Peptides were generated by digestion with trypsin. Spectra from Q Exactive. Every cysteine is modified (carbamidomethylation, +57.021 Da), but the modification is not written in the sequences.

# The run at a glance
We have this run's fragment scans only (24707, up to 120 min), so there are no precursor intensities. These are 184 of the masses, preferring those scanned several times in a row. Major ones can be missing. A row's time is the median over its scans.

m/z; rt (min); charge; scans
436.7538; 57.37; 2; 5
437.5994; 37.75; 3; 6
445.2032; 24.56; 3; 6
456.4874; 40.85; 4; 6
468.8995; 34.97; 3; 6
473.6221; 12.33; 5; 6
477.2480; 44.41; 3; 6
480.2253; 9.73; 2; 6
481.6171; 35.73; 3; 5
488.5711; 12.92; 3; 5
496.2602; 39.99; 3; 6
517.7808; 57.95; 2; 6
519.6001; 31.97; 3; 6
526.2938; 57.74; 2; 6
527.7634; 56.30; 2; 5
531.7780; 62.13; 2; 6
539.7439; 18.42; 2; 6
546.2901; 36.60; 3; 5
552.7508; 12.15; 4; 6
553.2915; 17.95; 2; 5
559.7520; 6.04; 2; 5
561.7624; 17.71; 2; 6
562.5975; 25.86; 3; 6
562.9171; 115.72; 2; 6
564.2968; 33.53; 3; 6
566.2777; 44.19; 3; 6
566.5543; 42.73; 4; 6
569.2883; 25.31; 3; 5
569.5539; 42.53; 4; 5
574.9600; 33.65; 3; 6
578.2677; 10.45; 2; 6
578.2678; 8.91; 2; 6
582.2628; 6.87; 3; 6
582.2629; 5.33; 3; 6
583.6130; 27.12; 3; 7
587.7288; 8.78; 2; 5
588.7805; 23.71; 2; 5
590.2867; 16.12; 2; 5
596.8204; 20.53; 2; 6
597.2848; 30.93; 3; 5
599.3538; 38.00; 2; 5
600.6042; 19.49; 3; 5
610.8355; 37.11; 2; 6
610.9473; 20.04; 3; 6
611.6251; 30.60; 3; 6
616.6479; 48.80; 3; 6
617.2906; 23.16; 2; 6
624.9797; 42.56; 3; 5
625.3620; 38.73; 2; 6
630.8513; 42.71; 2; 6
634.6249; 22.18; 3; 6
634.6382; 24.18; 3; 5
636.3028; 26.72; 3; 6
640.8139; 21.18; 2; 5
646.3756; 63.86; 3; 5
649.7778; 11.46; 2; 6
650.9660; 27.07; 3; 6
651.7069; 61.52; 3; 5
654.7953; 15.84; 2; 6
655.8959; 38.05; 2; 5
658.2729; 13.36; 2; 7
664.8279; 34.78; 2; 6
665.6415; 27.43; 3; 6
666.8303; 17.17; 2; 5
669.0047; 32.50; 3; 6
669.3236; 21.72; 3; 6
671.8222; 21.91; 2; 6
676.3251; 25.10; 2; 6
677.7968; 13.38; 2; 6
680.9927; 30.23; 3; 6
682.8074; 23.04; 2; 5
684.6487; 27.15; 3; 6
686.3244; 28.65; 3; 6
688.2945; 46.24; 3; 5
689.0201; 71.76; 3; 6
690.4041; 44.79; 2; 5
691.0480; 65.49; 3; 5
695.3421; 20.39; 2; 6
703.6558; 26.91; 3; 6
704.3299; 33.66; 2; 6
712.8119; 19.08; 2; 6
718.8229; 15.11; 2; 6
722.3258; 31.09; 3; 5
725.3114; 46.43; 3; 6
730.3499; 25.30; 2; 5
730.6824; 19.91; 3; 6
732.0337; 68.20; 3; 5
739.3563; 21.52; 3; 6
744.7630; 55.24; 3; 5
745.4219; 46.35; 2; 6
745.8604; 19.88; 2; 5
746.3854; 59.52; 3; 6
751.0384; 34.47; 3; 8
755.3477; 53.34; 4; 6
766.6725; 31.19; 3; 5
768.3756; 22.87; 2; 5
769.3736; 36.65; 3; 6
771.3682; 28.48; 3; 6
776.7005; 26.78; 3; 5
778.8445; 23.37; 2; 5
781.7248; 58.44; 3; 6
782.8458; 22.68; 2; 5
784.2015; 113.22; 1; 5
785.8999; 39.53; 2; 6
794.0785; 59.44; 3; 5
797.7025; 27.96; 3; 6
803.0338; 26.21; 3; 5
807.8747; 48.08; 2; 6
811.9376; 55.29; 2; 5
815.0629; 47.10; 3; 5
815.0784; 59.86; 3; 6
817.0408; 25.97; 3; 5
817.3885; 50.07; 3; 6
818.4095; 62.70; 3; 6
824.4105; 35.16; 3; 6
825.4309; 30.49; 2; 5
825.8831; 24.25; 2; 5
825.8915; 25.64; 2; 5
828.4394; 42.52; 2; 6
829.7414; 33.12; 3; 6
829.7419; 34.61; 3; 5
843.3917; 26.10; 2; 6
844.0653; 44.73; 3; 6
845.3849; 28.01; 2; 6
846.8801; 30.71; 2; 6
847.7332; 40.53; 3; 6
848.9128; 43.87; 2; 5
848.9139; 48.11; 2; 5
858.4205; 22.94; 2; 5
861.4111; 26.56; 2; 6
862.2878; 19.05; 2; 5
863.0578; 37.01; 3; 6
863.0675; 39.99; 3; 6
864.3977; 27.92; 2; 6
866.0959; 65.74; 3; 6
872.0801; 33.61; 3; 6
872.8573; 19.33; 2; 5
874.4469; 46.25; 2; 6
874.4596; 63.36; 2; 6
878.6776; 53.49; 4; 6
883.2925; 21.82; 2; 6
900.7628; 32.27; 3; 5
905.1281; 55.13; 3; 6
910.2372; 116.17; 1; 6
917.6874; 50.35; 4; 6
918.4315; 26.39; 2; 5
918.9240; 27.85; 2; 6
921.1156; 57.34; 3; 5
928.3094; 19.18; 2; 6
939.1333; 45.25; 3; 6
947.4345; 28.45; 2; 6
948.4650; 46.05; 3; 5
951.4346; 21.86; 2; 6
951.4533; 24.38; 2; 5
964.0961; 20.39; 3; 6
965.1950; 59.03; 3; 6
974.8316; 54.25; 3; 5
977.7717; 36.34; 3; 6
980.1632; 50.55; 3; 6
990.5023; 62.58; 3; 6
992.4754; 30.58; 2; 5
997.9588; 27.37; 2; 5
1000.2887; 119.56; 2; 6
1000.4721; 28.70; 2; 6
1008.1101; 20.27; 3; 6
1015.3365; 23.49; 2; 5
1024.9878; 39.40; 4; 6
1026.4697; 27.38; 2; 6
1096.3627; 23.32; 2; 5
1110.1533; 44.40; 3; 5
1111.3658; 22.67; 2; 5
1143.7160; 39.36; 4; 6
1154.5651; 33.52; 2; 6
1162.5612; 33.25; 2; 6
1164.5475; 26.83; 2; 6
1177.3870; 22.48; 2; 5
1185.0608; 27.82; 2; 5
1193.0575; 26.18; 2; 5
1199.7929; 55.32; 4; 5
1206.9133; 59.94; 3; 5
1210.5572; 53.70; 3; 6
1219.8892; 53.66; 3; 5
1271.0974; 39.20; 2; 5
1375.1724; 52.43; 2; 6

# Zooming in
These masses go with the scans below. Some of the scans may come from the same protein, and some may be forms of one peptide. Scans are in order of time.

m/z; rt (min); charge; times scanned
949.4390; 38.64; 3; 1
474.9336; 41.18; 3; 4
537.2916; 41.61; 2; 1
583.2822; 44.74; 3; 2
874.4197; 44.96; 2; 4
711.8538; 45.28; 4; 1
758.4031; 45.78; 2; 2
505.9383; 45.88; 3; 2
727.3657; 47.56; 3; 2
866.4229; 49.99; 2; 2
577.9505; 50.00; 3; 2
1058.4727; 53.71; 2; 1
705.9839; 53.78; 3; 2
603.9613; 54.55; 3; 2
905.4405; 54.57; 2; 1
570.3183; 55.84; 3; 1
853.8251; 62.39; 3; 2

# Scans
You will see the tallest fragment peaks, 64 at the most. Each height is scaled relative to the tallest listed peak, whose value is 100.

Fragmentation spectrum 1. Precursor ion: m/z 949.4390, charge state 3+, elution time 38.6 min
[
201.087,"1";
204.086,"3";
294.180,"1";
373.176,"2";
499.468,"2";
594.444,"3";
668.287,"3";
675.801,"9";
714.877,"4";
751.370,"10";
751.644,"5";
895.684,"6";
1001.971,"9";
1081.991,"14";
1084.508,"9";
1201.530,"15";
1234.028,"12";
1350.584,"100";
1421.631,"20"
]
Interpretation: AEINQQCPNELKAPGGCNNPCTVFK, 0.90
Fragment matches: 201.087 -> b2+, 294.180 -> y2+, 675.801 -> y12++, 751.370 -> y6+, 1001.971 -> y18++, 1081.991 -> y19++, 1201.530 -> y21-NH3++, 1350.584 -> y12+, 1421.631 -> y13+

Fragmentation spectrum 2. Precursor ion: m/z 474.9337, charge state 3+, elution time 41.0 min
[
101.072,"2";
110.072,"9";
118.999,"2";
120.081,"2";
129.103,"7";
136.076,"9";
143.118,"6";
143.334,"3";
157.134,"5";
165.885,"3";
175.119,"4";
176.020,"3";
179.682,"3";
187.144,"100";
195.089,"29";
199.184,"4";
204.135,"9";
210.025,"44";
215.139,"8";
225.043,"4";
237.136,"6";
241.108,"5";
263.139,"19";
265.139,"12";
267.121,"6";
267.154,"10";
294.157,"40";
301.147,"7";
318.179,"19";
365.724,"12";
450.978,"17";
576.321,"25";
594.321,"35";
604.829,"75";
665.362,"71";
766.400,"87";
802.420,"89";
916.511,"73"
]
Interpretation: TLGHVLHAYINGK, 0.99
Fragment matches: 110.072 -> immonium H, 129.103 -> y1-H2O+, 136.076 -> immonium Y, 187.144 -> a2+, 195.089 -> int(GH), 204.135 -> y2+, 215.139 -> b2+, 237.136 -> int(HV), 294.157 -> int(GHV), 301.147 -> y3-NH3+, 318.179 -> y3+, 576.321 -> y10++, 594.321 -> y5+, 604.829 -> y11++, 665.362 -> y6+, 802.420 -> y7+

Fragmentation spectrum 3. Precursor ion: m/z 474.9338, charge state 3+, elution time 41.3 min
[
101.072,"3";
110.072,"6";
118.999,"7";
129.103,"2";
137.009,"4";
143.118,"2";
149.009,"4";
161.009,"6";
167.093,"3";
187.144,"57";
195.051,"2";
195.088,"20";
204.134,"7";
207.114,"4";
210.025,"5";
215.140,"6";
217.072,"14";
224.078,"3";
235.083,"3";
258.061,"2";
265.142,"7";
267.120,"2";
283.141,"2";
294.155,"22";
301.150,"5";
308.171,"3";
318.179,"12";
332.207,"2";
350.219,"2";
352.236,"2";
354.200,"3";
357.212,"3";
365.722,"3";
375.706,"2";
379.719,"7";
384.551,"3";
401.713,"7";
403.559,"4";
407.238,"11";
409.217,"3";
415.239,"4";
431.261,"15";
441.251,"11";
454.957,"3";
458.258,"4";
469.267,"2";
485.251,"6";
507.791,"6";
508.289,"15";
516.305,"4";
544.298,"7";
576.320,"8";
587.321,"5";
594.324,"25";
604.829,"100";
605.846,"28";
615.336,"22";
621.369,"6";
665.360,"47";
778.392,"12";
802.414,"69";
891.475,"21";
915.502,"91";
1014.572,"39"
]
Same precursor as scan 2 and at about the same time. The peaks in common include scan 2's b2+, y2+, y3+, y5+, y6+, y7+, y10++ and y11++.
Interpretation: TLGHVLHAYINGK, 0.99
Fragment matches: 110.072 -> immonium H, 129.103 -> y1-H2O+, 167.093 -> int(GH-CO), 187.144 -> a2+, 195.088 -> int(GH), 204.134 -> y2+, 215.140 -> b2+, 294.155 -> int(GHV), 301.150 -> y3-NH3+, 308.171 -> int(LGH), 318.179 -> y3+, 350.219 -> int(HVL), 379.719 -> b7++, 384.551 -> y10+++, 401.713 -> y7++, 403.559 -> y11+++, 407.238 -> int(LGHV), 409.217 -> b4+, 415.239 -> b8++, 431.261 -> y4+, 441.251 -> y12+++, 458.258 -> y8++, 485.251 -> int(LHAY), 507.791 -> y9++, 508.289 -> b5+, 544.298 -> b10-H2O++, 576.320 -> y10++, 594.324 -> y5+, 604.829 -> y11++, 621.369 -> b6+, 665.360 -> y6+, 802.414 -> y7+, 915.502 -> y8+, 1014.572 -> y9+

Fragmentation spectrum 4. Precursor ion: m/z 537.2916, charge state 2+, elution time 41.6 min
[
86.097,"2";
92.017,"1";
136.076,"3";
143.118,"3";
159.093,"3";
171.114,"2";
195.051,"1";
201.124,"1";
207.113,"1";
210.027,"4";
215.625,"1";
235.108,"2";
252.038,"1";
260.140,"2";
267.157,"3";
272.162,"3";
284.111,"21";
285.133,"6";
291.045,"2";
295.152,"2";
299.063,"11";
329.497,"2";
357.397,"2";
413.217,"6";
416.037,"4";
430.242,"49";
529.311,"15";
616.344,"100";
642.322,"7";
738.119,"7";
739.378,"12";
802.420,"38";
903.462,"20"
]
Interpretation: GLTWSVPTGR, 0.99
Fragment matches: 86.097 -> immonium L/I, 143.118 -> a2+, 159.093 -> immonium W, 171.114 -> b2+, 272.162 -> b3+, 413.217 -> y4-NH3+, 430.242 -> y4+, 529.311 -> y5+, 616.344 -> y6+, 802.420 -> y7+, 903.462 -> y8+

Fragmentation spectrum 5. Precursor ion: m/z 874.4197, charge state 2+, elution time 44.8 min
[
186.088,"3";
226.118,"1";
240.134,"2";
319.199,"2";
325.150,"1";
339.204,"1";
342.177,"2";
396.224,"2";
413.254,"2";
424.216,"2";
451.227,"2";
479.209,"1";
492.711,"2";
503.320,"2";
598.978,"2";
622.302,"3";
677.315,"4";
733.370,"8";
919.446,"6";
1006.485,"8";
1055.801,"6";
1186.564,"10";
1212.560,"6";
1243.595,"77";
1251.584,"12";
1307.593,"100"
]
Interpretation: GQVGVGPM(+15.99)SWDDALATK, 0.98
Fragment matches: 186.088 -> b2+, 319.199 -> y3+, 325.150 -> b4-NH3+, 342.177 -> b4+, 424.216 -> b5-NH3+, 451.227 -> y8-H2O++, 503.320 -> y5+, 733.370 -> y7+, 919.446 -> y8+, 1006.485 -> y9+, 1243.595 -> y12-CH4SO+, 1307.593 -> y12+

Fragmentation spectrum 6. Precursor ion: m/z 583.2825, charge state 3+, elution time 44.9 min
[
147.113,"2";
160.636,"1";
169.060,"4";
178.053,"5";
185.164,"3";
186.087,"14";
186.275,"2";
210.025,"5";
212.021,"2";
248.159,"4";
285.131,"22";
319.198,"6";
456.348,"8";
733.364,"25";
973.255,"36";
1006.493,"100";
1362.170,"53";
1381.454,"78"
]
The same neutral mass as scan 5, in a different charge state and at about the same time. Recurring here: scan 5's b2+, y3+, y7+ and y9+.
Interpretation: GQVGVGPM(+15.99)SWDDALATK, 0.90
Fragment matches: 147.113 -> y1+, 169.060 -> b2-NH3+, 186.087 -> b2+, 248.159 -> y2+, 319.198 -> y3+, 733.364 -> y7+, 1006.493 -> y9+

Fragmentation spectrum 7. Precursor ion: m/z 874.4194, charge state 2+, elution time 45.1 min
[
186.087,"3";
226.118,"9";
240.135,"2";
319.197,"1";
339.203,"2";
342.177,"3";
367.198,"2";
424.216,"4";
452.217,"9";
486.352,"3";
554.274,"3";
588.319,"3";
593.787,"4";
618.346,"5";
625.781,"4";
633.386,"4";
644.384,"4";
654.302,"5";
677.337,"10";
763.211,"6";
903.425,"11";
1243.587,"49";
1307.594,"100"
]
The same precursor as scan 5 and at about the same time. The peaks in common include that scan's b2+, b4+, y3+ and y12+.
Interpretation: GQVGVGPM(+15.99)SWDDALATK, 0.90
Fragment matches: 186.087 -> b2+, 319.197 -> y3+, 342.177 -> b4+, 424.216 -> b5-NH3+, 593.787 -> y11-CH4SO++, 618.346 -> y6+, 625.781 -> y11++, 654.302 -> y12++, 1243.587 -> y12-CH4SO+, 1307.594 -> y12+

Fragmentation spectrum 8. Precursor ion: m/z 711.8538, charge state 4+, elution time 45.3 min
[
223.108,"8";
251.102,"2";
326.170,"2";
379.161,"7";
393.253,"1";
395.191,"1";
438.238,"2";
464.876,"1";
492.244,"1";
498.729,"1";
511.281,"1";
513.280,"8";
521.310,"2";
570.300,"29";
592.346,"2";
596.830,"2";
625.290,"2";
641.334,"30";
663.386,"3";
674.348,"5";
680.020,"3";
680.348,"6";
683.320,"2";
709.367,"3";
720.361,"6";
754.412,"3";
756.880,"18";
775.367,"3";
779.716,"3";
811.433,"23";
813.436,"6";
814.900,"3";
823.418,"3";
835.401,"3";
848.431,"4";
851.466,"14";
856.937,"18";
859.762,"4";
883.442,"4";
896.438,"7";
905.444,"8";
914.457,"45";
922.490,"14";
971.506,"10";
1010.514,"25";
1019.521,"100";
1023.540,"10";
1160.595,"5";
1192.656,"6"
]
Interpretation: SYQLGNGSPIDSIGHGTHTASTAAGAFVK, 0.99
Fragment matches: 223.108 -> a2+, 251.102 -> b2+, 326.170 -> int(PID), 379.161 -> b3+, 393.253 -> y3+, 492.244 -> b4+, 521.310 -> y5+, 592.346 -> y6+, 663.386 -> y7+, 680.020 -> y21+++, 756.880 -> y16++, 775.367 -> b24+++, 813.436 -> y17++, 848.431 -> y18-NH3++, 851.466 -> y9+, 856.937 -> y18++, 905.444 -> y19-H2O++, 914.457 -> y19++, 922.490 -> y10+, 1010.514 -> y21-H2O++, 1019.521 -> y21++, 1023.540 -> y11+, 1160.595 -> y12+

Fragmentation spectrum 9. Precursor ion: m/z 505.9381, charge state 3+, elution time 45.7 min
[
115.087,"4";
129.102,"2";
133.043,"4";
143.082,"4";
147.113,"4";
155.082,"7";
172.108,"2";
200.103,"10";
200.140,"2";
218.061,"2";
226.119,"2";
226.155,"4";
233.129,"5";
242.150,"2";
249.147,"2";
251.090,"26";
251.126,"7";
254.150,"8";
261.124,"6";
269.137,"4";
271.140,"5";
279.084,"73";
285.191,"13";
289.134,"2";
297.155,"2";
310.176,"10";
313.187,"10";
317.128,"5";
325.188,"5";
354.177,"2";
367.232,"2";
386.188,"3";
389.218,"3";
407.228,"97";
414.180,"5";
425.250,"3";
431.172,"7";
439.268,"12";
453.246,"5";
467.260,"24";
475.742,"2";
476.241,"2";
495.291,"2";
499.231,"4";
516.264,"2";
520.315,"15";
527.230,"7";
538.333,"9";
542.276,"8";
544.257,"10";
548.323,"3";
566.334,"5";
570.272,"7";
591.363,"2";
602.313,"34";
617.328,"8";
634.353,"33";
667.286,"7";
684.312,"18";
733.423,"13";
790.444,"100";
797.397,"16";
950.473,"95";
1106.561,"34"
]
Interpretation: AAGLPGVCGVNIPYK, 0.99
Fragment matches: 115.087 -> a2+, 129.102 -> y1-H2O+, 133.043 -> immonium C(cam), 143.082 -> b2+, 147.113 -> y1+, 155.082 -> int(PG), 172.108 -> a3+, 200.103 -> b3+, 218.061 -> int(CG), 233.129 -> int(PY-CO), 242.150 -> int(AGL), 254.150 -> int(PGV), 261.124 -> int(PY), 271.140 -> int(GVN), 285.191 -> a4+, 310.176 -> y2+, 313.187 -> b4+, 317.128 -> int(GVC), 325.188 -> int(NIP), 367.232 -> int(LPGV), 389.218 -> y3-H2O+, 407.228 -> y3+, 414.180 -> int(PGVC), 431.172 -> int(CGVN), 439.268 -> a6+, 467.260 -> b6+, 475.742 -> y8++, 476.241 -> y8++ 13C, 520.315 -> y4+, 538.333 -> a7+, 548.323 -> b7-H2O+, 566.334 -> b7+, 570.272 -> int(PGVCGV), 602.313 -> y11++, 617.328 -> y5-NH3+, 634.353 -> y5+, 733.423 -> y6+, 790.444 -> y7+, 950.473 -> y8+, 1106.561 -> y10+

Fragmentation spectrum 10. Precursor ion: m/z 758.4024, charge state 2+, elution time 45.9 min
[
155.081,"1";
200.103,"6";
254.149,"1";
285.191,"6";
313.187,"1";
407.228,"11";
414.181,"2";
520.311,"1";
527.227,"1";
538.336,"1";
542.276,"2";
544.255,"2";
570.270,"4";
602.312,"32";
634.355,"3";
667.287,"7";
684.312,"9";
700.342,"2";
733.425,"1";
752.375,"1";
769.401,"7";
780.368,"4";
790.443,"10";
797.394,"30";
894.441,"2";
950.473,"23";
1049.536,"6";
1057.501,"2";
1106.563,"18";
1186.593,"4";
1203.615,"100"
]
The same neutral mass as scan 9, in a different charge state and at about the same time. Shared peaks include scan 9's y3+, y4+, y5+, y6+, y7+, y8+, y10+ and y11++.
Interpretation: AAGLPGVCGVNIPYK, 0.99
Fragment matches: 155.081 -> int(PG), 200.103 -> b3+, 254.149 -> int(PGV), 285.191 -> a4+, 313.187 -> b4+, 407.228 -> y3+, 414.181 -> int(PGVC), 520.311 -> y4+, 570.270 -> int(PGVCGV), 602.312 -> y11++, 634.355 -> y5+, 733.425 -> y6+, 790.443 -> y7+, 950.473 -> y8+, 1049.536 -> y9+, 1106.563 -> y10+, 1186.593 -> y11-NH3+, 1203.615 -> y11+

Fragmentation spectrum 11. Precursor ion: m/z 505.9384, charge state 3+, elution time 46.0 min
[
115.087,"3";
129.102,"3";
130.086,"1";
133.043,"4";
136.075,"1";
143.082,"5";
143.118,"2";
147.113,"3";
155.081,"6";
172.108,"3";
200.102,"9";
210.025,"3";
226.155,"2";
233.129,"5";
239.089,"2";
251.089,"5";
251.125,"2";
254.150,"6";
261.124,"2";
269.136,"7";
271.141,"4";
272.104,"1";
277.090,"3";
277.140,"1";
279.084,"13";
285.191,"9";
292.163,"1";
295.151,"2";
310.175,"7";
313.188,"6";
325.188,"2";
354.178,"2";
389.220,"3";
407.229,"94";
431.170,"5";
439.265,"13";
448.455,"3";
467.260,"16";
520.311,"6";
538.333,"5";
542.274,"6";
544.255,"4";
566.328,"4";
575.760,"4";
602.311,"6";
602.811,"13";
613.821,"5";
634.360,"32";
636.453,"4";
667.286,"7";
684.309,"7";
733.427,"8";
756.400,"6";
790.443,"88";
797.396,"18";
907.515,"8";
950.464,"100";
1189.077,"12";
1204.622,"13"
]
The same precursor as scan 9 and at about the same time. The peaks in common include that scan's y2+, y3+, y4+, y5+, y6+, y7+, y8+ and y11++.
Interpretation: AAGLPGVCGVNIPYK, 0.99
Fragment matches: 115.087 -> a2+, 129.102 -> y1-H2O+, 130.086 -> y1-NH3+, 133.043 -> immonium C(cam), 136.075 -> immonium Y, 143.082 -> b2+, 147.113 -> y1+, 155.081 -> int(PG), 172.108 -> a3+, 200.102 -> b3+, 233.129 -> int(PY-CO), 254.150 -> int(PGV), 261.124 -> int(PY), 271.141 -> int(GVN), 285.191 -> a4+, 292.163 -> y2-H2O+, 310.175 -> y2+, 313.188 -> b4+, 325.188 -> int(NIP), 389.220 -> y3-H2O+, 407.229 -> y3+, 431.170 -> int(CGVN), 439.265 -> a6+, 467.260 -> b6+, 520.311 -> y4+, 538.333 -> a7+, 566.328 -> b7+, 602.311 -> y11++, 634.360 -> y5+, 733.427 -> y6+, 790.443 -> y7+, 950.464 -> y8+

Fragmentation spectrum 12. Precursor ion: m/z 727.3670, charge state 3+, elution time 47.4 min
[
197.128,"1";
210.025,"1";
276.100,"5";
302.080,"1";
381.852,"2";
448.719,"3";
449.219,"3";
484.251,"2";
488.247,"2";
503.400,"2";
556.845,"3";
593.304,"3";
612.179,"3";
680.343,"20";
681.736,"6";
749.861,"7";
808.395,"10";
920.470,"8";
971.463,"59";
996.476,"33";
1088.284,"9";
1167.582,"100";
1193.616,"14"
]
Interpretation: QSVLEYHGVPVYQSMSSLR, 0.90
Fragment matches: 197.128 -> int(VP), 448.719 -> b8-H2O++, 449.219 -> b8-H2O++ 13C, 488.247 -> int(PVYQ), 593.304 -> y5+, 680.343 -> y6+, 808.395 -> y7+, 971.463 -> y8+, 996.476 -> b9-NH3+, 1167.582 -> y10+

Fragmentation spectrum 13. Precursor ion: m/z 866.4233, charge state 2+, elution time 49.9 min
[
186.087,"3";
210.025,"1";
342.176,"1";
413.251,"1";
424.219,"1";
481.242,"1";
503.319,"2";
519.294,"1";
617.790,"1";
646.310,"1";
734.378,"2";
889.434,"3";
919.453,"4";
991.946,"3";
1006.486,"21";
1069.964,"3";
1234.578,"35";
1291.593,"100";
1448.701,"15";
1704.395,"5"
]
Relative to scan 7, this peptide measures about 15.99 Da lighter. The peaks in common include that scan's b2+ and b4+. Shifted by that mass, divided by the ion's charge: scan 7's y11++ to 617.790, y12+ to 1291.593, y12++ to 646.310.
Interpretation: GQVGVGPMSWDDALATK, 0.90
Fragment matches: 186.087 -> b2+, 342.176 -> b4+, 424.219 -> b5-NH3+, 481.242 -> b6-NH3+, 503.319 -> y5+, 617.790 -> y11++, 646.310 -> y12++, 919.453 -> y8+, 1006.486 -> y9+, 1234.578 -> y11+, 1291.593 -> y12+

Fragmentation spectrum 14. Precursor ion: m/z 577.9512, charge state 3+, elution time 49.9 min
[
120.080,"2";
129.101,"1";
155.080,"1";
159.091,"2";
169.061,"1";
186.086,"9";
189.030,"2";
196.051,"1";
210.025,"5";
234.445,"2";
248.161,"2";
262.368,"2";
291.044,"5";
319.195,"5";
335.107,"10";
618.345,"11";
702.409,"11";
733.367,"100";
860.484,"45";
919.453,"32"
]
Compared with scan 7, the neutral mass is about 15.99 Da lighter. The peaks in common include that scan's b2+, y3+ and y6+.
Interpretation: GQVGVGPMSWDDALATK, 0.90
Fragment matches: 129.101 -> y1-H2O+, 155.080 -> int(GP), 159.091 -> immonium W, 169.061 -> b2-NH3+, 186.086 -> b2+, 248.161 -> y2+, 319.195 -> y3+, 618.345 -> y6+, 733.367 -> y7+, 919.453 -> y8+

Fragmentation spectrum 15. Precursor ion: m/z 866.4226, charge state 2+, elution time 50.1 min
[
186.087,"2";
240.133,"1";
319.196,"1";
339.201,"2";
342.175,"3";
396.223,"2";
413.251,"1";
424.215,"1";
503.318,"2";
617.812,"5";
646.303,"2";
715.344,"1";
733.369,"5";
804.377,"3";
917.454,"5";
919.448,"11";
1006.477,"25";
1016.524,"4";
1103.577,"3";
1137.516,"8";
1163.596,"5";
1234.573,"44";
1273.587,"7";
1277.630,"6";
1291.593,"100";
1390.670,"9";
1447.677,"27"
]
The same neutral mass as scan 14, at another charge and at about the same time. Recurring here: scan 14's b2+, y3+, y7+ and y8+.
Interpretation: GQVGVGPMSWDDALATK, 0.99
Fragment matches: 186.087 -> b2+, 319.196 -> y3+, 342.175 -> b4+, 424.215 -> b5-NH3+, 503.318 -> y5+, 646.303 -> y12++, 715.344 -> y14-H2O++, 733.369 -> y7+, 919.448 -> y8+, 1006.477 -> y9+, 1137.516 -> y10+, 1234.573 -> y11+, 1273.587 -> y12-H2O+, 1291.593 -> y12+, 1390.670 -> y13+, 1447.677 -> y14+

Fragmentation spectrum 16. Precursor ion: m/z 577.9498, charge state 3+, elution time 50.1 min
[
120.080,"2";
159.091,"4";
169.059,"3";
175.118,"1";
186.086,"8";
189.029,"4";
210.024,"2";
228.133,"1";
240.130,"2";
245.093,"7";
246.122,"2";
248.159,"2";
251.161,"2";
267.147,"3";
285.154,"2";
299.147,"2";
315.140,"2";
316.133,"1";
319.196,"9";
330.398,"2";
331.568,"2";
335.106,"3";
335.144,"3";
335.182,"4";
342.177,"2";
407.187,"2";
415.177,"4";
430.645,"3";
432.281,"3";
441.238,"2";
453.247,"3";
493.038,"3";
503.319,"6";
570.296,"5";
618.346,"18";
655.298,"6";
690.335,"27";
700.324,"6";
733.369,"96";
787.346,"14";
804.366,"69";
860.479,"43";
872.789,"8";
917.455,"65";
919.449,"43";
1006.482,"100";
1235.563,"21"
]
The same neutral mass as scan 15, in a different charge state and at about the same time. Shared peaks include that scan's b2+, b4+, y3+, y5+, y7+, y8+ and y9+.
Interpretation: GQVGVGPMSWDDALATK, 0.99
Fragment matches: 159.091 -> immonium W, 169.059 -> b2-NH3+, 186.086 -> b2+, 228.133 -> int(QV), 248.159 -> y2+, 267.147 -> b3-H2O+, 285.154 -> b3+, 316.133 -> int(PMS), 319.196 -> y3+, 342.177 -> b4+, 415.177 -> int(DDAL), 432.281 -> y4+, 441.238 -> b5+, 503.319 -> y5+, 618.346 -> y6+, 733.369 -> y7+, 919.449 -> y8+, 1006.482 -> y9+

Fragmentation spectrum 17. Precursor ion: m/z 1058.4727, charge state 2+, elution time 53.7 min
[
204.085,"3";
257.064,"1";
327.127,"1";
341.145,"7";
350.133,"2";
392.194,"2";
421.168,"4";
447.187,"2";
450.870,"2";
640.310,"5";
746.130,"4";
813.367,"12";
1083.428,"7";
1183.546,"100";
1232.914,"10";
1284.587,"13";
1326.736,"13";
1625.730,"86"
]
Interpretation: ASFDAPAGDTPLSMDFTGMGK, 0.90
Fragment matches: 341.145 -> int(PAGD), 350.133 -> int(SFD), 392.194 -> y4+, 421.168 -> b4+, 447.187 -> int(LSMD), 640.310 -> y6+, 1183.546 -> y11+, 1284.587 -> y12+

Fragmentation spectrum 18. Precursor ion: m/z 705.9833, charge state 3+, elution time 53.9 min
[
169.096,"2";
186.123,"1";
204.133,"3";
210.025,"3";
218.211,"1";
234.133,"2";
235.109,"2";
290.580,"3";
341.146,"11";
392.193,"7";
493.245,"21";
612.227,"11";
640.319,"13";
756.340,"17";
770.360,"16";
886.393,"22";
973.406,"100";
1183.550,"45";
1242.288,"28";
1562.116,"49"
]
Same neutral mass as scan 17, in a different charge state and at about the same time. Recurring here: that scan's y4+, y6+ and y11+.
Interpretation: ASFDAPAGDTPLSMDFTGMGK, 0.90
Fragment matches: 169.096 -> int(AP), 186.123 -> y2-H2O+, 204.133 -> y2+, 235.109 -> int(SF), 341.146 -> int(PAGD), 392.193 -> y4+, 493.245 -> y5+, 640.319 -> y6+, 886.393 -> y8+, 973.406 -> y9+, 1183.550 -> y11+

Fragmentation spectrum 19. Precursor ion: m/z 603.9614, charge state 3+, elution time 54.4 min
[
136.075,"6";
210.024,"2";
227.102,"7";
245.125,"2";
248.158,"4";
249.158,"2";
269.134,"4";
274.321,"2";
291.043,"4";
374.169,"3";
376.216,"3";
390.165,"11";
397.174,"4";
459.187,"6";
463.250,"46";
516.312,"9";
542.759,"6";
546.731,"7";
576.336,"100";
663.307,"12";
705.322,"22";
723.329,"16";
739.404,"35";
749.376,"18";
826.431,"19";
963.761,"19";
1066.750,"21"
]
Interpretation: FPEYSVFNSYLSQTK, 0.99
Fragment matches: 136.075 -> immonium Y, 227.102 -> int(PE), 245.125 -> b2+, 248.158 -> y2+, 374.169 -> b3+, 376.216 -> y3+, 390.165 -> int(PEY), 463.250 -> y4+, 576.336 -> y5+, 705.322 -> b6-H2O+, 723.329 -> b6+, 739.404 -> y6+, 826.431 -> y7+

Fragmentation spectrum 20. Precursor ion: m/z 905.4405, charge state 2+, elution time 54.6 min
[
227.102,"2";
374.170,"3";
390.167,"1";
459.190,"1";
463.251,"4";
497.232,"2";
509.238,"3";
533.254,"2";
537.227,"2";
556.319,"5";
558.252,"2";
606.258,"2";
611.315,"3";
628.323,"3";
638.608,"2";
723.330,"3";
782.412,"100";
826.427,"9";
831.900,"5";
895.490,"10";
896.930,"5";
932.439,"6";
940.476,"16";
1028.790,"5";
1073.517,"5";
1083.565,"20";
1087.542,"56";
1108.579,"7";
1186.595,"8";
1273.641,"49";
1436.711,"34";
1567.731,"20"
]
Same neutral mass as scan 19, at another charge and at about the same time. Shared peaks include scan 19's b3+, b6+, y4+ and y7+.
Interpretation: FPEYSVFNSYLSQTK, 0.99
Fragment matches: 227.102 -> int(PE), 374.170 -> b3+, 390.167 -> int(PEY), 463.251 -> y4+, 509.238 -> a4+, 537.227 -> b4+, 606.258 -> b5-H2O+, 628.323 -> y11-H2O++, 723.330 -> b6+, 826.427 -> y7+, 831.900 -> y14++, 896.930 -> precursor-NH3++, 940.476 -> y8+, 1087.542 -> y9+, 1186.595 -> y10+, 1273.641 -> y11+, 1436.711 -> y12+

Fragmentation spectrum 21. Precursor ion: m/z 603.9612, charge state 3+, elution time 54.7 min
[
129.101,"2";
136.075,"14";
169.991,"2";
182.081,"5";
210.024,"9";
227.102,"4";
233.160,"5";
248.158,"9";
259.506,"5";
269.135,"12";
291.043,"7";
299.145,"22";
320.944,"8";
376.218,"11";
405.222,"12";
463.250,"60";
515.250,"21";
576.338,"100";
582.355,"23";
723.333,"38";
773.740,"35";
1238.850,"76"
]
The same precursor as scan 19 and at about the same time. Recurring here: that scan's b6+, y2+, y3+, y4+ and y5+.
Interpretation: FPEYSVFNSYLSQTK, 0.90
Fragment matches: 129.101 -> y1-H2O+, 136.075 -> immonium Y, 227.102 -> int(PE), 248.158 -> y2+, 376.218 -> y3+, 463.250 -> y4+, 576.338 -> y5+, 723.333 -> b6+

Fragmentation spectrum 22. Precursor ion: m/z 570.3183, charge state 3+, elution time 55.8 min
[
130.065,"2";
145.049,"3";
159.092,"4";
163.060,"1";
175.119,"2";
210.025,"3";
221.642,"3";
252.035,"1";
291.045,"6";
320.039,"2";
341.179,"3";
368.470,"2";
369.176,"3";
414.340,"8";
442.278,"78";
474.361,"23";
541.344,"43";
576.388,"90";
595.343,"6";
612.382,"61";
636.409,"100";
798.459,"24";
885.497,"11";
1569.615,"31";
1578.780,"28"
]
Interpretation: EGTVLLGGPSWAVPLGR, 0.90
Fragment matches: 159.092 -> immonium W, 175.119 -> y1+, 221.642 -> y4++, 369.176 -> b4-H2O+, 442.278 -> y4+, 541.344 -> y5+, 595.343 -> b6-H2O+, 612.382 -> y6+, 798.459 -> y7+, 885.497 -> y8+

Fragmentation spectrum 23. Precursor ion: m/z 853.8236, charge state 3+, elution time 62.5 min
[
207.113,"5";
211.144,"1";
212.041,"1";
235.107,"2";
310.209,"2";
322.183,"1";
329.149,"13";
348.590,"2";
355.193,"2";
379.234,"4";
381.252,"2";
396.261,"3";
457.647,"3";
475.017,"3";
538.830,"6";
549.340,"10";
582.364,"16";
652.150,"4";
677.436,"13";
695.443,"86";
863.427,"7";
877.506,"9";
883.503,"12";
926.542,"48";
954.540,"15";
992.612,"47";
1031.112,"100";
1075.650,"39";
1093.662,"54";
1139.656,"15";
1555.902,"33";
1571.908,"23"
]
Interpretation: KPVASVLPTVTIANYKPAPLVAYF, 0.90
Fragment matches: 207.113 -> int(AY-CO), 211.144 -> int(LP), 235.107 -> int(AY), 329.149 -> y2+, 379.234 -> b4-NH3+, 381.252 -> int(APLV), 396.261 -> b4+, 538.830 -> b11-NH3++, 549.340 -> int(PAPLVA), 582.364 -> b6+, 677.436 -> b7-H2O+, 695.443 -> b7+, 992.612 -> b10+, 1031.112 -> b20++, 1075.650 -> b11-H2O+, 1093.662 -> b11+

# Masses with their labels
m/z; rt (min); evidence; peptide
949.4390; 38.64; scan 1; AEINQQCPNELKAPGGCNNPCTVFK
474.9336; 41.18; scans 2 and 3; TLGHVLHAYINGK
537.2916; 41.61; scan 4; GLTWSVPTGR
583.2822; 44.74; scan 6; GQVGVGPM(+15.99)SWDDALATK
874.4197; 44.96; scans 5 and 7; GQVGVGPM(+15.99)SWDDALATK
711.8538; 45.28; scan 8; SYQLGNGSPIDSIGHGTHTASTAAGAFVK
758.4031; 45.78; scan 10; AAGLPGVCGVNIPYK
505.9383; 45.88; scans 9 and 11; AAGLPGVCGVNIPYK
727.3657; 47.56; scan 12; QSVLEYHGVPVYQSMSSLR
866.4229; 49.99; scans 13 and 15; GQVGVGPMSWDDALATK
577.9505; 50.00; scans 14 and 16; GQVGVGPMSWDDALATK
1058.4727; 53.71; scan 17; ASFDAPAGDTPLSMDFTGMGK
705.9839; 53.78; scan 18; ASFDAPAGDTPLSMDFTGMGK
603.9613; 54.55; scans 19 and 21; FPEYSVFNSYLSQTK
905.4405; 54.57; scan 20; FPEYSVFNSYLSQTK
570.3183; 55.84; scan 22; EGTVLLGGPSWAVPLGR
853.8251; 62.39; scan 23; KPVASVLPTVTIANYKPAPLVAYF